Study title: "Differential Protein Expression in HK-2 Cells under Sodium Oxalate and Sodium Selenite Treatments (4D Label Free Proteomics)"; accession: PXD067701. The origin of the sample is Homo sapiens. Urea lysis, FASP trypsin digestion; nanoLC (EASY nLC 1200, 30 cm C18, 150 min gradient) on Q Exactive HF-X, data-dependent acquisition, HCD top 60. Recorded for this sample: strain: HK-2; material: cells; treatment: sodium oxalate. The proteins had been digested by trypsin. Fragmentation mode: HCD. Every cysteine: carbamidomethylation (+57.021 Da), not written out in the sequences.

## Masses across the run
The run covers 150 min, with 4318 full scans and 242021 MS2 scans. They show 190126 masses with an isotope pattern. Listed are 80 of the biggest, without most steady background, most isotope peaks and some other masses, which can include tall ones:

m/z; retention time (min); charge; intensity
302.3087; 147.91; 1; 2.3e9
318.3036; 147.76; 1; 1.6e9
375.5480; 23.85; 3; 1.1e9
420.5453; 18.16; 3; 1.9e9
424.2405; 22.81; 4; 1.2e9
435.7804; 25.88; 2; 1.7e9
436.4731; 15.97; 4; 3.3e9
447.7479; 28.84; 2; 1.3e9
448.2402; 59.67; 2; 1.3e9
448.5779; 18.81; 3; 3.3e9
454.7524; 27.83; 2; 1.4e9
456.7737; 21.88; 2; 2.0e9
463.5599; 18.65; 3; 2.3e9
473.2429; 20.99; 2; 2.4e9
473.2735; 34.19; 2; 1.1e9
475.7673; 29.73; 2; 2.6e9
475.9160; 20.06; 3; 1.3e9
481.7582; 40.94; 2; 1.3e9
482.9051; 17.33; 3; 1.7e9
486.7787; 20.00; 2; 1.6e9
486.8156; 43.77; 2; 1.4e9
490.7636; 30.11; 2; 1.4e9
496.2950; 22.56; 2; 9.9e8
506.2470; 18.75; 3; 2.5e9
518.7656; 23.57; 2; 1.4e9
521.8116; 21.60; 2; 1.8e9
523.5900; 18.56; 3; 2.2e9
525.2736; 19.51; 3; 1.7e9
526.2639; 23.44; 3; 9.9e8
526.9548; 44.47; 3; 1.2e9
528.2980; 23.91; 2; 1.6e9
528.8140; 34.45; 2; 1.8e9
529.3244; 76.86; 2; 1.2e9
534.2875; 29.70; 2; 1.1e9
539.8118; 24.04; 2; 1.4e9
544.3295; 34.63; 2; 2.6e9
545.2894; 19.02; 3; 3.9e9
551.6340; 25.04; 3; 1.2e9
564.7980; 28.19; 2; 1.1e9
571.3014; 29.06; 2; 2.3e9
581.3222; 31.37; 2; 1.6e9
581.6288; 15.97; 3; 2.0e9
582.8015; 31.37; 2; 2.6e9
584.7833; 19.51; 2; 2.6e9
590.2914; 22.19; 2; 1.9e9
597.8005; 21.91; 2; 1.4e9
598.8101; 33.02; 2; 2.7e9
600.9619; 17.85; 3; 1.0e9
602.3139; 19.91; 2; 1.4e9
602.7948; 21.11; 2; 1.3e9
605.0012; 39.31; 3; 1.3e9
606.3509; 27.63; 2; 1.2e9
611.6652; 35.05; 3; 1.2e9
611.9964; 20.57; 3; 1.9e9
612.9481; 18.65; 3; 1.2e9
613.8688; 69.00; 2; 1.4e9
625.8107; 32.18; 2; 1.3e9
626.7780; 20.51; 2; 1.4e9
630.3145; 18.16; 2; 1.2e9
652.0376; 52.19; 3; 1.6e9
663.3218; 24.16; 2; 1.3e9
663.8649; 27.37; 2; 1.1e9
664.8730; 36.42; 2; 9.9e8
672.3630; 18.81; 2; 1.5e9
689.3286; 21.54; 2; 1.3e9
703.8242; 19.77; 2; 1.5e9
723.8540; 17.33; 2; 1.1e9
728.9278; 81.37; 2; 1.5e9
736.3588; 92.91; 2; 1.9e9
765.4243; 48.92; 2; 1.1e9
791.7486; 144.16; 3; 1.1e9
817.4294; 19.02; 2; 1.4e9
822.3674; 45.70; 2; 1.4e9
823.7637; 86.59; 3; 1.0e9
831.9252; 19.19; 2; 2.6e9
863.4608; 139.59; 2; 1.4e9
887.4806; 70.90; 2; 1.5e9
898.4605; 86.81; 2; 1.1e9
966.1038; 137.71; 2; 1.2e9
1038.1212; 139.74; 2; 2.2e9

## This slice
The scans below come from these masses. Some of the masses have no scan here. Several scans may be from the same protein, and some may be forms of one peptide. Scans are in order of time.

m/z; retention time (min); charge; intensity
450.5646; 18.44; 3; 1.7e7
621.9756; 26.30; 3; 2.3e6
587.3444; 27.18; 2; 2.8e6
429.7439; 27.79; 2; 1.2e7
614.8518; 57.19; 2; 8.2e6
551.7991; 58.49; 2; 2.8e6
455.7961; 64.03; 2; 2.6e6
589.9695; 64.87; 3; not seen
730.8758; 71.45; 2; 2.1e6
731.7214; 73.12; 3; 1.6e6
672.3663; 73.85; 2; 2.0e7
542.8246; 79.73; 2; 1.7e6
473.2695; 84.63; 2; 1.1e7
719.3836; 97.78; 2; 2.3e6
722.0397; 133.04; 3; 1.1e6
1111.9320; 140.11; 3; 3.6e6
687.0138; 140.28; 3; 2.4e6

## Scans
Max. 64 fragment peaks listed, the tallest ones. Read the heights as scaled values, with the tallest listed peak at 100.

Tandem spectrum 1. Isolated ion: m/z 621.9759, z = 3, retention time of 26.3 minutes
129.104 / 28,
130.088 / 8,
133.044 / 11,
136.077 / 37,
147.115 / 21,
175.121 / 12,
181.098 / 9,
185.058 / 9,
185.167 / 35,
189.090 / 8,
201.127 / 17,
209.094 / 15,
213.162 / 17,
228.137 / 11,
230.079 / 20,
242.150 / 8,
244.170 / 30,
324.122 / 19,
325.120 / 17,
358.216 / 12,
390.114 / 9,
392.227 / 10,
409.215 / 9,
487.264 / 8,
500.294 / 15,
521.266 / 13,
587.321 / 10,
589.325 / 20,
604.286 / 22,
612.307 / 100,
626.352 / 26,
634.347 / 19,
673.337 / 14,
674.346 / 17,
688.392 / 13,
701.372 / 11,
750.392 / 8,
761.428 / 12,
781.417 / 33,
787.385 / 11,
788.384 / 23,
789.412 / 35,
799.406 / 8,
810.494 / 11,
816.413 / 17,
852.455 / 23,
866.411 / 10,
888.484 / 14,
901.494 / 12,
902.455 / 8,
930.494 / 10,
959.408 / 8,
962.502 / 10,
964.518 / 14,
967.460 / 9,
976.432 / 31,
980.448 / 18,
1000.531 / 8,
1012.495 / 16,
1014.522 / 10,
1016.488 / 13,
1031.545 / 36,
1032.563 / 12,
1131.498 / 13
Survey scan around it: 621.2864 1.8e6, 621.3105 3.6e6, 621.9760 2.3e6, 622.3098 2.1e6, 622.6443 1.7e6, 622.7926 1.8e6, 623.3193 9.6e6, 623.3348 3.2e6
Match: RPMLQYVCDNSPEVR, very likely
Protein: Importin-5 (IPO5, O00410)
Assigned peaks: Y immonium 136.08 | b6 789.41 | y8 976.43 | b5 626.35 | y4 500.29 | b7 888.48 | y1 175.12 | y6 701.37 | C(cam) immonium 133.04 | y5 587.32 | y8-NH3 959.41

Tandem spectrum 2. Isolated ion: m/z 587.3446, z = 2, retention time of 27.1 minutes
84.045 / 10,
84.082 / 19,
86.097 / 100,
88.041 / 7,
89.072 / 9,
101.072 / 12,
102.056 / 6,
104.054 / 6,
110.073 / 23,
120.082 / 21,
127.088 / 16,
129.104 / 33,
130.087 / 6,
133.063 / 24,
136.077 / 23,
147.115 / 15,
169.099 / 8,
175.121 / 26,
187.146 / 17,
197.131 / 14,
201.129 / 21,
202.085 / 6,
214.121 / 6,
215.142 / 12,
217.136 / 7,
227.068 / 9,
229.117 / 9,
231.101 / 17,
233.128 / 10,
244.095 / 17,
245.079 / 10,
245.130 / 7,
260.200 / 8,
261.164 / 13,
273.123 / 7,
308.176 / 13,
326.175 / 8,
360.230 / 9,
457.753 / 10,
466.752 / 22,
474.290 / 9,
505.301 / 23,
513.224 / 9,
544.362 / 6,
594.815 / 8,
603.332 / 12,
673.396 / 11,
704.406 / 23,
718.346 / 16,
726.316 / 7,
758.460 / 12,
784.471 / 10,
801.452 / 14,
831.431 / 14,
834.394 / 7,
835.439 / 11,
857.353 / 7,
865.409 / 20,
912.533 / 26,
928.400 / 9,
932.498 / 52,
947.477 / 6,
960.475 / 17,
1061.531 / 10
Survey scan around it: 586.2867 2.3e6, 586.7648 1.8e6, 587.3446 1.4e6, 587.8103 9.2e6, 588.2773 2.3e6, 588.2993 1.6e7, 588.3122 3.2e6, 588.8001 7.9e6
Match: unassigned

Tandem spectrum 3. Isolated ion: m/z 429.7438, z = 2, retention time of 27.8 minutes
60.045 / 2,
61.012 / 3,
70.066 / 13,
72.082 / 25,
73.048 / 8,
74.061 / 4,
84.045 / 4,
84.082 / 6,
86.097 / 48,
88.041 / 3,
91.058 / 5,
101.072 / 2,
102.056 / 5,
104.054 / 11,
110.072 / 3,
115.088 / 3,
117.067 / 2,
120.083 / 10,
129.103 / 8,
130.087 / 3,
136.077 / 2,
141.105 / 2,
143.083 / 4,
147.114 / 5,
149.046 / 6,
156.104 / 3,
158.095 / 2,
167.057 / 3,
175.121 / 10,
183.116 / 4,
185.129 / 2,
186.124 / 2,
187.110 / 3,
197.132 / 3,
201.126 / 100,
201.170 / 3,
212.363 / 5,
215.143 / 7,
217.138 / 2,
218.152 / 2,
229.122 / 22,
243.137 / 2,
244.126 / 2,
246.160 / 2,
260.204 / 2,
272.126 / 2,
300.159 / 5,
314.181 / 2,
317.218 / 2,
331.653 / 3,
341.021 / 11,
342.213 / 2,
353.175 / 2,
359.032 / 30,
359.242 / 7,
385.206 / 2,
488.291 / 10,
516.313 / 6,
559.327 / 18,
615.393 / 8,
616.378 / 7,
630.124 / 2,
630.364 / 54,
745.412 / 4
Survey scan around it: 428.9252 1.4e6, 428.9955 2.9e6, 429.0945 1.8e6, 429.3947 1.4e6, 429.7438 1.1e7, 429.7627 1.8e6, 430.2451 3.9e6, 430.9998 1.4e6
Match: DIAAELAR, near certain
Protein: Importin-5 (IPO5, O00410)
Assigned peaks: a2 201.13 | y6 630.36 | L/I immonium 86.10 | b2 229.12 | y5 559.33 | y1 175.12 | y4 488.29 | y3 359.24 | internal-EL-CO 215.14 | b3 300.16 | E immonium 102.06 | E-H2O immonium 84.05 | internal-AA 143.08 | a1 88.04 | internal-AA-CO 115.09 | internal-AAE 272.13 | y3-NH3 342.21 | internal-EL 243.14 | y1-NH3 158.10 | y2 246.16

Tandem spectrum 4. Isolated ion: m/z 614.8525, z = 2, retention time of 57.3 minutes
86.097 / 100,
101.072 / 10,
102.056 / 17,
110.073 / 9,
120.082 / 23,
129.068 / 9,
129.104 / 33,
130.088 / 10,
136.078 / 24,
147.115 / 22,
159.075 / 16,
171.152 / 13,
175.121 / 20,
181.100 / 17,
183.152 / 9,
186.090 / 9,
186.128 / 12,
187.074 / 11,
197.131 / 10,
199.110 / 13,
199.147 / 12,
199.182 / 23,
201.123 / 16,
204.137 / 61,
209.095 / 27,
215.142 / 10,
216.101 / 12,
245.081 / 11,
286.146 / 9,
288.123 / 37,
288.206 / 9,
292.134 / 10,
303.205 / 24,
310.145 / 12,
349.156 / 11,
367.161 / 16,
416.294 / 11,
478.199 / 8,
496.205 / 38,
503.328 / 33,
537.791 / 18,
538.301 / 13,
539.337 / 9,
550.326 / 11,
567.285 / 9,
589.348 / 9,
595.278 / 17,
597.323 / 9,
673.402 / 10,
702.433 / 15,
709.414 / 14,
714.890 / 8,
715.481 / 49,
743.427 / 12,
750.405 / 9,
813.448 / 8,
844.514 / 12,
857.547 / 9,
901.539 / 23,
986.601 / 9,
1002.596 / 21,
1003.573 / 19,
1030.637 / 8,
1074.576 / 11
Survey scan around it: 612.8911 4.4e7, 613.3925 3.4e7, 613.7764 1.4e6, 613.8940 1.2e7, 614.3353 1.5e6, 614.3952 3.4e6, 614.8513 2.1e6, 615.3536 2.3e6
Match: EPTGEVLSLVGK, near certain
Protein: U5 small nuclear ribonucleoprotein 200 kDa helicase (SNRNP200, O75643)
Assigned peaks: L/I immonium 86.10 | y2 204.14 | y7 715.48 | b5-H2O 496.21 | internal-TGE 288.12 | y5 503.33 | y1-H2O 129.10 | b2-H2O 209.10 | y3 303.21 | y9 901.54 | y1 147.12 | y10 1002.60 | b6-H2O 595.28 | a1 102.06 | b4-H2O 367.16 | a2 199.11 | y8 844.51 | y2-H2O 186.13 | b3-H2O 310.15 | internal-GE 187.07 | y4 416.29 | y11 2+ 550.33 | y1-NH3 130.09 | internal-GEV 286.15

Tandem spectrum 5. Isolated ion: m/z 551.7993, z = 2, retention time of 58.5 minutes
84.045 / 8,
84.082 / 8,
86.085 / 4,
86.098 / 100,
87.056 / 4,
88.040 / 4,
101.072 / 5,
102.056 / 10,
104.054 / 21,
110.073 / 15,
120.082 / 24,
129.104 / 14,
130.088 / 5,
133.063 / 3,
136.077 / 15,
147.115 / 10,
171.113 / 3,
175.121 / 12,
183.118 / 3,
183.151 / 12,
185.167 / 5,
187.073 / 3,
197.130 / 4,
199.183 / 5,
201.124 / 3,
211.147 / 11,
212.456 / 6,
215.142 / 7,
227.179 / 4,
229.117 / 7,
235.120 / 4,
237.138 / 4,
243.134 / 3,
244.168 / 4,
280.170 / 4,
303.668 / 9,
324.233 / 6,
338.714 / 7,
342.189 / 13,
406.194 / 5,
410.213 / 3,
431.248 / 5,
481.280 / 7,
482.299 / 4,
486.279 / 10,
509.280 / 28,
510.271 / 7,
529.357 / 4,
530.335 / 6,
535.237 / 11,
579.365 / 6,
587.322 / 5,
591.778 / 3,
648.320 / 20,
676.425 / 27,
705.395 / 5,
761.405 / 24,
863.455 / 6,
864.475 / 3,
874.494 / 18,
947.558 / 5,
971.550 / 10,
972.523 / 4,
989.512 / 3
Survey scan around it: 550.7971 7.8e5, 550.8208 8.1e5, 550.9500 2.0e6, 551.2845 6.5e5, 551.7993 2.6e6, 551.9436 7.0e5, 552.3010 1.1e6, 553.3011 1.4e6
Match: MPLLLECAR, near certain
Protein: Importin-5 (IPO5, O00410)
Assigned peaks: L/I immonium 86.10 | y6 761.41 | M immonium 104.05 | y5 648.32 | y7 874.49 | b3 342.19 | y1 175.12 | y4 535.24 | E immonium 102.06 | y8 971.55 | y8 2+ 486.28 | E-H2O immonium 84.05 | internal-PLL 324.23 | y3 406.19

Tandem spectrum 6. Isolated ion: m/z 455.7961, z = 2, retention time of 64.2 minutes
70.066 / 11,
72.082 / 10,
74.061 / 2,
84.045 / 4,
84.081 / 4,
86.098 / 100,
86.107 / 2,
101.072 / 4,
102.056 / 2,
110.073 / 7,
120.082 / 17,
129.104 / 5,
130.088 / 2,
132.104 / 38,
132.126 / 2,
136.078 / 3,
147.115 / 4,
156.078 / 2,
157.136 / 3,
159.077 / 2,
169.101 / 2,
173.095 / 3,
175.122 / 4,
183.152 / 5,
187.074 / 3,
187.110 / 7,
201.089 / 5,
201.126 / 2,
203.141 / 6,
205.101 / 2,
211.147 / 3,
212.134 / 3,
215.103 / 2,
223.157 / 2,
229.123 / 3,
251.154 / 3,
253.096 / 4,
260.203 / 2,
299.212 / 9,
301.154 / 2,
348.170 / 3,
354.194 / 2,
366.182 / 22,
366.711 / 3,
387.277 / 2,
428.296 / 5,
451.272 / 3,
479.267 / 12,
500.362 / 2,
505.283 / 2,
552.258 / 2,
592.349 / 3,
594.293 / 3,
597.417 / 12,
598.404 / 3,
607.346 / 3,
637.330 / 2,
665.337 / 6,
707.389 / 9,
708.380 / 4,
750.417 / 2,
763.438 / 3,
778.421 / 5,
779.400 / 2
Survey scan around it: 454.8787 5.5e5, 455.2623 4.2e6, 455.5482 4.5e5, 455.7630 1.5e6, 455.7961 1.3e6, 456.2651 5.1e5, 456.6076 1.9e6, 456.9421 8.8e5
Match: EALPLLVR, toss-up
Protein: Importin-5 (IPO5, O00410), if the peptide is right
Assigned peaks: L/I immonium 86.10 | y5 597.42 | P immonium 70.07 | V immonium 72.08 | y5 2+ 299.21 | b2 201.09 | E-H2O immonium 84.05 | y1 175.12 | a2 173.10 | y3 387.28 | a1 102.06 | y4 500.36

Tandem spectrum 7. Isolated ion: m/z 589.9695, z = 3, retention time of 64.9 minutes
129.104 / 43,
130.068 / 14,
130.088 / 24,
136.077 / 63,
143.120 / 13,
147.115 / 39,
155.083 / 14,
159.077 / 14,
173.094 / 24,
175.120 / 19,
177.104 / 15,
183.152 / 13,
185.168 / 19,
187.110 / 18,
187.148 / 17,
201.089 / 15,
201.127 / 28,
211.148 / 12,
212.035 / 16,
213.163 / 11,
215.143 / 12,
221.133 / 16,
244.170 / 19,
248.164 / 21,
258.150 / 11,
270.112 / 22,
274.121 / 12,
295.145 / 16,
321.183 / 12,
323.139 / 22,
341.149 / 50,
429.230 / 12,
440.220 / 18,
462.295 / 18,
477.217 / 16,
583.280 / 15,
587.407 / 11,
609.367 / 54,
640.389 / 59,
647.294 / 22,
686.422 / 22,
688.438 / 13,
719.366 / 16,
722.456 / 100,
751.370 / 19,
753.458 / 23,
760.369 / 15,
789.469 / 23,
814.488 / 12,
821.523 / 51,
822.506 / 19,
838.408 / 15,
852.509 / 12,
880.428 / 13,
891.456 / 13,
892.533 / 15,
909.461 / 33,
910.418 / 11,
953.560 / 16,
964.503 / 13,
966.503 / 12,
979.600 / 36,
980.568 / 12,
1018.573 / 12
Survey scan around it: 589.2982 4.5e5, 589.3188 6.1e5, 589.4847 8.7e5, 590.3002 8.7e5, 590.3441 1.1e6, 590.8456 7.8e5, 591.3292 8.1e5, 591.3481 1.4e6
Match: CTLSANLVASGELMSSK, very likely
Protein: U5 small nuclear ribonucleoprotein 200 kDa helicase (SNRNP200, O75643)
Assigned peaks: y1-H2O 129.10 | y1 147.12 | y9 909.46 | y1-NH3 130.09 | b6 647.29 | y7 751.37 | b7 760.37 | y8 838.41 | y3 321.18

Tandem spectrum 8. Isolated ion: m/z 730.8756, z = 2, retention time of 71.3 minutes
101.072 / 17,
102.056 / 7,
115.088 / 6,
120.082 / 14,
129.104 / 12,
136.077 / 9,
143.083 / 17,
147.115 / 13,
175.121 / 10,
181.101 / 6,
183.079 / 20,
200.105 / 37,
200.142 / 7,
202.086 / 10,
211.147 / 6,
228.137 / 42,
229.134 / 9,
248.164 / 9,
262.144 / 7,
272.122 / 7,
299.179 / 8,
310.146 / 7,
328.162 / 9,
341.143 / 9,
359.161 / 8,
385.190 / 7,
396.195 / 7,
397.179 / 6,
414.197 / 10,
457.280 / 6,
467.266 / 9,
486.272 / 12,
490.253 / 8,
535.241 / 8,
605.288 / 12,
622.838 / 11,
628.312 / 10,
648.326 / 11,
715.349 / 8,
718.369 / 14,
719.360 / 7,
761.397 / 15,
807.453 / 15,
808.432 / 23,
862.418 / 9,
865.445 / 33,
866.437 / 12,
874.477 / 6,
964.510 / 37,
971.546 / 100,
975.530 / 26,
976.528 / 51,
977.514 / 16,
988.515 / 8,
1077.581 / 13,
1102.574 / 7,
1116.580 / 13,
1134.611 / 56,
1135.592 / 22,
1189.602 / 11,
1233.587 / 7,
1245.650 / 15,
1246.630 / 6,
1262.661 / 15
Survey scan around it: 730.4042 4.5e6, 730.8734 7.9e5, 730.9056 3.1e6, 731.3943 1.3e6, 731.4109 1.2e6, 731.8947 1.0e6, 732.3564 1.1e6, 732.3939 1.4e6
Compared with scan 5, this peptide measures about 358.15 Da heavier. The peaks in common include that scan's y1, y5, y6, y7, y8 and y8 2+.
Match: AAESMPLLLECAR, near certain
Protein: Importin-5 (IPO5, O00410)
Assigned peaks: y8 971.55 | b2 143.08 | y6 761.40 | y8 2+ 486.27 | y10 1189.60 | y5 648.33 | y1 175.12 | b4-H2O 341.14 | b4 359.16 | y9 1102.57 | E immonium 102.06 | b3 272.12 | a2 115.09 | y7 874.48

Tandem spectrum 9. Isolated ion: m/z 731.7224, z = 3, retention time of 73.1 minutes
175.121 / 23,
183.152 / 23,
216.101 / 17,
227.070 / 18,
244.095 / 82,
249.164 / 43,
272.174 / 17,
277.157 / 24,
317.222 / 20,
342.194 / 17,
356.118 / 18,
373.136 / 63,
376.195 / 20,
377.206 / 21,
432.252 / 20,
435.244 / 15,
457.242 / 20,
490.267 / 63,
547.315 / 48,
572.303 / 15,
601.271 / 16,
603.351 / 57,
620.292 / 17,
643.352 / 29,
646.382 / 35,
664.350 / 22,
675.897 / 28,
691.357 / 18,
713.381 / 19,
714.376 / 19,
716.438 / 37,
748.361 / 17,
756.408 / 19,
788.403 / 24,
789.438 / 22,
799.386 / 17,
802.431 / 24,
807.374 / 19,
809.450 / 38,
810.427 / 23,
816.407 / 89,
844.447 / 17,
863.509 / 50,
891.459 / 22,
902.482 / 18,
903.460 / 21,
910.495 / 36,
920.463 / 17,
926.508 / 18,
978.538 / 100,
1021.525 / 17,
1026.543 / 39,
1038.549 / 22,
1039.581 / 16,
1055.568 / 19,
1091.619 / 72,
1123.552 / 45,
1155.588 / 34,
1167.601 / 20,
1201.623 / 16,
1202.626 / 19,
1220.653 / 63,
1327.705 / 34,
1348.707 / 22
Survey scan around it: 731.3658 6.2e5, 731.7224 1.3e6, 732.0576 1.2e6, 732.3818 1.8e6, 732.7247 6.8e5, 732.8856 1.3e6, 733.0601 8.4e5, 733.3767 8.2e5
Match: DNSFRPVPLEQTYVGITEK, very likely
Protein: U5 small nuclear ribonucleoprotein 200 kDa helicase (SNRNP200, O75643)
Assigned peaks: b7 816.41 | y5 547.32 | b9 1026.54 | y7 809.45 | y8 910.50 | y6 646.38 | b10 1155.59 | y9 1038.55 | y3 377.21 | y10 1167.60 | y9-NH3 1021.53 | b7-NH3 799.39

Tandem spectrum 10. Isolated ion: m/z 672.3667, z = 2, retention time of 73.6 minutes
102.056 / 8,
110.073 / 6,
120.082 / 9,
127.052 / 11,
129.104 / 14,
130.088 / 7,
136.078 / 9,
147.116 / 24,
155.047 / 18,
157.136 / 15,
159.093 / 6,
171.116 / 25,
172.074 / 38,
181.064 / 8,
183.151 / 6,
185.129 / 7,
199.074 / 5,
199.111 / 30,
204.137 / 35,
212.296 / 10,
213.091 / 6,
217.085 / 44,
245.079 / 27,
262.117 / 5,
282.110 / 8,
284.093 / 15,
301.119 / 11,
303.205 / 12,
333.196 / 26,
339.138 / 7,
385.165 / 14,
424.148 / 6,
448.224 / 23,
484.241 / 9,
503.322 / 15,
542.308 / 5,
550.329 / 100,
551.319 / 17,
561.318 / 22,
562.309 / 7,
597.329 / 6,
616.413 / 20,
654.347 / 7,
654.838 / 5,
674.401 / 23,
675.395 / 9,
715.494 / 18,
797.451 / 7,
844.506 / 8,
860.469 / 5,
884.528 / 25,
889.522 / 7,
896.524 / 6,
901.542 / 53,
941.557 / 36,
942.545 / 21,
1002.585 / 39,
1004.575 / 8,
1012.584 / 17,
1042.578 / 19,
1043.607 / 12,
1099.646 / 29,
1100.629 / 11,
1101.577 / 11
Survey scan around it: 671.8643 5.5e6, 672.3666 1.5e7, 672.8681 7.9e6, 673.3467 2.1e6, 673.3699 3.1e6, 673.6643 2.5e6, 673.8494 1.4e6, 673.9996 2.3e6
Relative to scan 4, this peptide measures about 115.03 Da heavier. Shared peaks include that scan's y1, y2, y3, y5, y8, y9, y10 and y11 2+.
Match: DEPTGEVLSLVGK, near certain
Protein: U5 small nuclear ribonucleoprotein 200 kDa helicase (SNRNP200, O75643)
Assigned peaks: y11 2+ 550.33 | y9 901.54 | a2 217.09 | y10 1002.59 | y2 204.14 | y11 1099.65 | b2 245.08 | y9-NH3 884.53 | y1 147.12 | y6 616.41 | y5 503.32 | y1-H2O 129.10 | y3 303.21 | internal-PTGEV 484.24 | E immonium 102.06 | y8 844.51 | y1-NH3 130.09 | internal-PTGEVL 597.33

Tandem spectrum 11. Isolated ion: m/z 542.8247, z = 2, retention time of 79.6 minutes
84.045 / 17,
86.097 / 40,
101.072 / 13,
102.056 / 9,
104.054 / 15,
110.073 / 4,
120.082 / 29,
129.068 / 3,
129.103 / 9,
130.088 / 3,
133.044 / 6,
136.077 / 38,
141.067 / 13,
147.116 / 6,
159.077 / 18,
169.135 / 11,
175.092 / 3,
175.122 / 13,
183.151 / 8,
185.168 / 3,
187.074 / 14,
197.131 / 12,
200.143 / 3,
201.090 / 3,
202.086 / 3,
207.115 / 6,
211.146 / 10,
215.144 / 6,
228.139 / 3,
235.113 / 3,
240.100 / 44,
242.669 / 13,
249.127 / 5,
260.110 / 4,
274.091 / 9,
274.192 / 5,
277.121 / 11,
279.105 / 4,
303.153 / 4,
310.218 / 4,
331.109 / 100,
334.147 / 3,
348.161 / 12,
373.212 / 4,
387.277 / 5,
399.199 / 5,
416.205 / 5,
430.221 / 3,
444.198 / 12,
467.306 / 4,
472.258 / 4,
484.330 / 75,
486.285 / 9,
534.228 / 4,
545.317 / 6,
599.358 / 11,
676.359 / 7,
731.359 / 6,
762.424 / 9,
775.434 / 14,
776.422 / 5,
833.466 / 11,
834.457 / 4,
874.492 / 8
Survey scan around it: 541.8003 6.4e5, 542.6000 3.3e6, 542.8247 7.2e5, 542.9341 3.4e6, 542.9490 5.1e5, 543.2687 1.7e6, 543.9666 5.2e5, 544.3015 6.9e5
Match: LPVVMGPLMK, likely
Protein: Importin-5 (IPO5, O00410), if the peptide is right
Assigned peaks: L/I immonium 86.10 | M immonium 104.05 | y7 775.43 | b2 211.15 | y9 2+ 486.29 | y1-H2O 129.10 | y8 874.49 | a2 183.15 | y6 676.36 | y5 545.32 | y1 147.12 | b3 310.22 | y1-NH3 130.09

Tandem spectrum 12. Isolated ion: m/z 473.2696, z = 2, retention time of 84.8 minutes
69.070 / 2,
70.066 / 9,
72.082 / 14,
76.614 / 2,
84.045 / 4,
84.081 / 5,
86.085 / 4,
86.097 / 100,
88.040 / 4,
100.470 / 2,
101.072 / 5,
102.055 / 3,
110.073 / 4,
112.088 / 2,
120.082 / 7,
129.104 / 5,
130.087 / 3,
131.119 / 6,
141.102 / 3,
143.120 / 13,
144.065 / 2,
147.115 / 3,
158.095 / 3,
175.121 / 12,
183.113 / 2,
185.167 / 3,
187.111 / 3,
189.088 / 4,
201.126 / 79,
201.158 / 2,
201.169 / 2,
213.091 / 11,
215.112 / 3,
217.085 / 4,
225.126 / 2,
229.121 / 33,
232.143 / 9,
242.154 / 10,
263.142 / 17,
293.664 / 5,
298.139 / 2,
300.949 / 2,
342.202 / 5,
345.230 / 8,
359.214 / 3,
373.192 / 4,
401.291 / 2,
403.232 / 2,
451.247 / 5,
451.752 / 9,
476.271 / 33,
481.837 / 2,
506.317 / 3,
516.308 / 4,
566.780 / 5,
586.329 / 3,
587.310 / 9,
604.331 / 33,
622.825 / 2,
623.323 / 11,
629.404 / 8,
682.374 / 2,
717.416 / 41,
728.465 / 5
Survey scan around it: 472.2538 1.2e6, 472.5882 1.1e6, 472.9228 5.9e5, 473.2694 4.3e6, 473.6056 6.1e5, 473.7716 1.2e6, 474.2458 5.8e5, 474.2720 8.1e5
Match: DILQMLGR, near certain
Protein: U5 small nuclear ribonucleoprotein 200 kDa helicase (SNRNP200, O75643) (or a close relative)
Assigned peaks: L/I immonium 86.10 | a2 201.13 | y6 717.42 | b2 229.12 | y5 604.33 | y4 476.27 | y1 175.12 | internal-LQ 242.15 | y5-NH3 587.31 | y2 232.14 | y3 345.23 | Q immonium 101.07 | b3 342.20 | a1 88.04 | Q-NH3 immonium 84.05 | y6 2+ 359.21 | y1-NH3 158.10 | R-NH3 immonium 112.09

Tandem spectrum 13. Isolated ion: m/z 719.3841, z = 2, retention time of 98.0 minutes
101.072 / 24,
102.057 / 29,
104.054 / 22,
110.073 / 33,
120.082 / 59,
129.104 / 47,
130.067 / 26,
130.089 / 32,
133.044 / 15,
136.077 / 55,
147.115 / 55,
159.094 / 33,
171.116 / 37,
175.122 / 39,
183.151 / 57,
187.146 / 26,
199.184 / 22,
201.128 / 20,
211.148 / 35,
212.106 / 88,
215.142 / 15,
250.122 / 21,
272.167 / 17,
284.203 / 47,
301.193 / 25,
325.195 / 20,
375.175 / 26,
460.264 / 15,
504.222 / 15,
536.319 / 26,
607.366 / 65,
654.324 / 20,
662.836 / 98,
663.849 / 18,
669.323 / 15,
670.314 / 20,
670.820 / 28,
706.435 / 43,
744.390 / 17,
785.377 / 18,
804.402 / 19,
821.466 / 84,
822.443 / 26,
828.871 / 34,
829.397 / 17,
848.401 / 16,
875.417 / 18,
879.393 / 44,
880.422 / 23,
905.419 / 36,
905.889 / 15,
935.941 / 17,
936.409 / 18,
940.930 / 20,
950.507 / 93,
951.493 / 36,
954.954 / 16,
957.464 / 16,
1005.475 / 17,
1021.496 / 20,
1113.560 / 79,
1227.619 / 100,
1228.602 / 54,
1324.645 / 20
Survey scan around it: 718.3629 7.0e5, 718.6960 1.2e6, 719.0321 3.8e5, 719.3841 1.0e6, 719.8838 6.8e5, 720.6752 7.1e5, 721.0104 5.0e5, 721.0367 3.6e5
Match: LPNYEDVATFLR, near certain
Protein: U5 small nuclear ribonucleoprotein 200 kDa helicase (SNRNP200, O75643)
Assigned peaks: y10 1227.62 | y11 2+ 662.84 | y8 950.51 | internal-PN 212.11 | y7 821.47 | y9 1113.56 | y5 607.37 | F immonium 120.08 | a2 183.15 | Y immonium 136.08 | y6 706.44 | y1 175.12 | internal-VA 171.12 | b2 211.15 | E immonium 102.06 | internal-PNY 375.18 | y4 536.32 | y11-NH3 2+ 654.32 | b3 325.20

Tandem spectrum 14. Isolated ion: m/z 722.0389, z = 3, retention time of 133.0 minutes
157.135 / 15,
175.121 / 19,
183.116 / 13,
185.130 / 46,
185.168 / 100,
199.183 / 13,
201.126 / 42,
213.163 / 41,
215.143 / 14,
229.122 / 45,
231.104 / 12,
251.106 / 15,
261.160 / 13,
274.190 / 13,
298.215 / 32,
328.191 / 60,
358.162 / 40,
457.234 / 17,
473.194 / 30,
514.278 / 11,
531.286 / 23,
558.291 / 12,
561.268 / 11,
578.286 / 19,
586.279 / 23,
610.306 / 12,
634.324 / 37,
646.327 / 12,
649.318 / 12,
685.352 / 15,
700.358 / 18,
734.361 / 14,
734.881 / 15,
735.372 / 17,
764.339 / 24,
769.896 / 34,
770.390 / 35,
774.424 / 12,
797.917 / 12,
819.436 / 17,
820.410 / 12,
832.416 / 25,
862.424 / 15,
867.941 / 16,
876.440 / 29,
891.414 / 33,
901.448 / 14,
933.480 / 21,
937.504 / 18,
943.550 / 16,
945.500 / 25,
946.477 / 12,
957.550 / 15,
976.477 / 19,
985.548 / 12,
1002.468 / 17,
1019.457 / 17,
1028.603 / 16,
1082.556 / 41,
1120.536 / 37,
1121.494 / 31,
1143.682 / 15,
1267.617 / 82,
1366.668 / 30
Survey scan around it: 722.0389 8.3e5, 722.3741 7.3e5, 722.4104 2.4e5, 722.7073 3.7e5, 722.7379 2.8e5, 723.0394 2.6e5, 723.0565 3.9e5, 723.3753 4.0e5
Match: VLDLEDLVFTQGSHFMANK, near certain
Protein: U5 small nuclear ribonucleoprotein 200 kDa helicase (SNRNP200, O75643)
Assigned peaks: a2 185.17 | y11 1267.62 | b3 328.19 | b2 213.16 | parent 2+ 1082.56 | y10 1120.54 | y8 891.41 | internal-DLED 473.19 | y12 1366.67 | y17 2+ 976.48 | internal-EDLV 457.23 | y9-NH3 1002.47 | b6 685.35 | y15 2+ 862.42 | y2 261.16 | y5 610.31

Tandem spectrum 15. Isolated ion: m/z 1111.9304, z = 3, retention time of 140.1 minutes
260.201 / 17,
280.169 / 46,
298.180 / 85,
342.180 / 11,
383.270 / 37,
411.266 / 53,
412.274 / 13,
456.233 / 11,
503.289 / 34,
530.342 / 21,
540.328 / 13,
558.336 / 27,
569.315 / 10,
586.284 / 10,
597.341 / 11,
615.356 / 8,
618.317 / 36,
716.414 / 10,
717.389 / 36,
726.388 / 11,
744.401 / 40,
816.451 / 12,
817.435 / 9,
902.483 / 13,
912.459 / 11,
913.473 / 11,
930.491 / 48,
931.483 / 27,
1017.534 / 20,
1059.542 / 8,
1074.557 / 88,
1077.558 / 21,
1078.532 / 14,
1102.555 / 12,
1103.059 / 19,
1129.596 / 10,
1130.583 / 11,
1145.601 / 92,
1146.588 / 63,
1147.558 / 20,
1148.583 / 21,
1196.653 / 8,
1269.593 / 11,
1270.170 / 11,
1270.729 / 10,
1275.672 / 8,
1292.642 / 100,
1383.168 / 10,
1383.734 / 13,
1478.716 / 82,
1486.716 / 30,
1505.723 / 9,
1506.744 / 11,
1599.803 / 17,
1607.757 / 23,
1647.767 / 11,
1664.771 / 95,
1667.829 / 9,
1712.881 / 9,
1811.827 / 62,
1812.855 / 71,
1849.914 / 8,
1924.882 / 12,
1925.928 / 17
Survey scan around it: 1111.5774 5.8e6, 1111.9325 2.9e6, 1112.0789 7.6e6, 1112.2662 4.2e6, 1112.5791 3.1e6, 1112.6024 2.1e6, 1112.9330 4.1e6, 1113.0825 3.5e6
Match: NVQNINLFVVDEVHLIGGENGPVLEVICSR, toss-up
Protein: U5 small nuclear ribonucleoprotein 200 kDa helicase (SNRNP200, O75643), if the peptide is right
Assigned peaks: y21 2+ 1146.59 | y14 1486.72 | b20 2+ 1103.06 | y15 1599.80 | b3 342.18 | y10 1129.60 | y16 1712.88 | y17 1849.91

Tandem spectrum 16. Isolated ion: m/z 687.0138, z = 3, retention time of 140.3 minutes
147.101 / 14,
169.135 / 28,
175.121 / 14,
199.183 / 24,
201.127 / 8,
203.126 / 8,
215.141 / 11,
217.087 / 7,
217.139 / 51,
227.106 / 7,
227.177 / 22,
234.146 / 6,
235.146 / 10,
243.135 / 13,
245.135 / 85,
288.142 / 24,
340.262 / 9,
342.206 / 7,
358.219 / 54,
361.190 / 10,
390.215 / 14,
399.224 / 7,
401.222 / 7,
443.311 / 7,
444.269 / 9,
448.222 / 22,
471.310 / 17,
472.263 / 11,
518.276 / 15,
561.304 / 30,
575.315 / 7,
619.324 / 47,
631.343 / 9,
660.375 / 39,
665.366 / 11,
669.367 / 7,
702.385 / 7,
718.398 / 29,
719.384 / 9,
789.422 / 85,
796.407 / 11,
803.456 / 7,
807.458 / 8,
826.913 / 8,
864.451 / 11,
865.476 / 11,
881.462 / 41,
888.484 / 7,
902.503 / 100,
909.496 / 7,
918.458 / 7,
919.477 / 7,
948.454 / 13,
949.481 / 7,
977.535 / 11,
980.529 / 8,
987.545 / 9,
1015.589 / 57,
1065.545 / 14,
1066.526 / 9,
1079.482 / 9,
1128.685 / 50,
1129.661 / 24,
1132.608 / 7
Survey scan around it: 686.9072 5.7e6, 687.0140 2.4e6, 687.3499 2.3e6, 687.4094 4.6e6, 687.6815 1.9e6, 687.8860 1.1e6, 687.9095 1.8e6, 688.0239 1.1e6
Match: LEGFALMADMVYVTQSAGR, near certain
Protein: U5 small nuclear ribonucleoprotein 200 kDa helicase (SNRNP200, O75643)
Assigned peaks: y6 619.32 | y8 881.46 | y7 718.40 | y5 518.28 | y4 390.22 | y1 175.12 | b9 948.45 | b2 243.14 | a2 215.14 | b6 631.34 | y9 980.53
Likely interfering peptide: LMLLLEVISGER (2+), giving b2 245.14 | b3 358.22 | y3 361.19 | y4 448.22 | b4 471.31 | y5 561.30 | y6 660.38 | y7 789.42 | y8 902.50 | y9 1015.59 | y10 1128.69

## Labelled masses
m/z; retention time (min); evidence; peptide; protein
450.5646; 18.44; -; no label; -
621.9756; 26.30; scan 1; RPMLQYVCDNSPEVR; IPO5
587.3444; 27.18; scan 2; no label; -
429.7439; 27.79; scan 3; DIAAELAR; IPO5
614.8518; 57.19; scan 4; EPTGEVLSLVGK; SNRNP200
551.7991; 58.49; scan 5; MPLLLECAR; IPO5
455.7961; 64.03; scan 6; EALPLLVR (uncertain); IPO5, if the peptide is right
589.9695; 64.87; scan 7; CTLSANLVASGELMSSK; SNRNP200
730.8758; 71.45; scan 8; AAESMPLLLECAR; IPO5
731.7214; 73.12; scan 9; DNSFRPVPLEQTYVGITEK; SNRNP200
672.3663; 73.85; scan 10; DEPTGEVLSLVGK; SNRNP200
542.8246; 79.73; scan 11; LPVVMGPLMK (uncertain); IPO5, if the peptide is right
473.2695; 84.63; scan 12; DILQMLGR; SNRNP200 (or a close relative)
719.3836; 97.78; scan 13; LPNYEDVATFLR; SNRNP200
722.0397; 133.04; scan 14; VLDLEDLVFTQGSHFMANK; SNRNP200
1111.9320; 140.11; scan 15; NVQNINLFVVDEVHLIGGENGPVLEVICSR (uncertain); SNRNP200, if the peptide is right
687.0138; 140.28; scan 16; LEGFALMADMVYVTQSAGR; SNRNP200

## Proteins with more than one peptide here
- Scans 1, 3, 5 and 8: 4 peptides of Importin-5 (IPO5, O00410). These scans cover residues 111-118, 723-735 and 908-922 of its 1097 residues. Scans 6 and 11 may belong here too.
- Scans 4, 7, 9, 10, 12, 13, 14 and 16: 8 peptides of U5 small nuclear ribonucleoprotein 200 kDa helicase (SNRNP200, O75643). These scans cover residues 34-46, 238-254, 408-426, 655-666, 677-695, 848-855 and 1072-1090 of its 2136 residues. 1 of the peptides could also come from a close relative. Scan 15 may belong here too.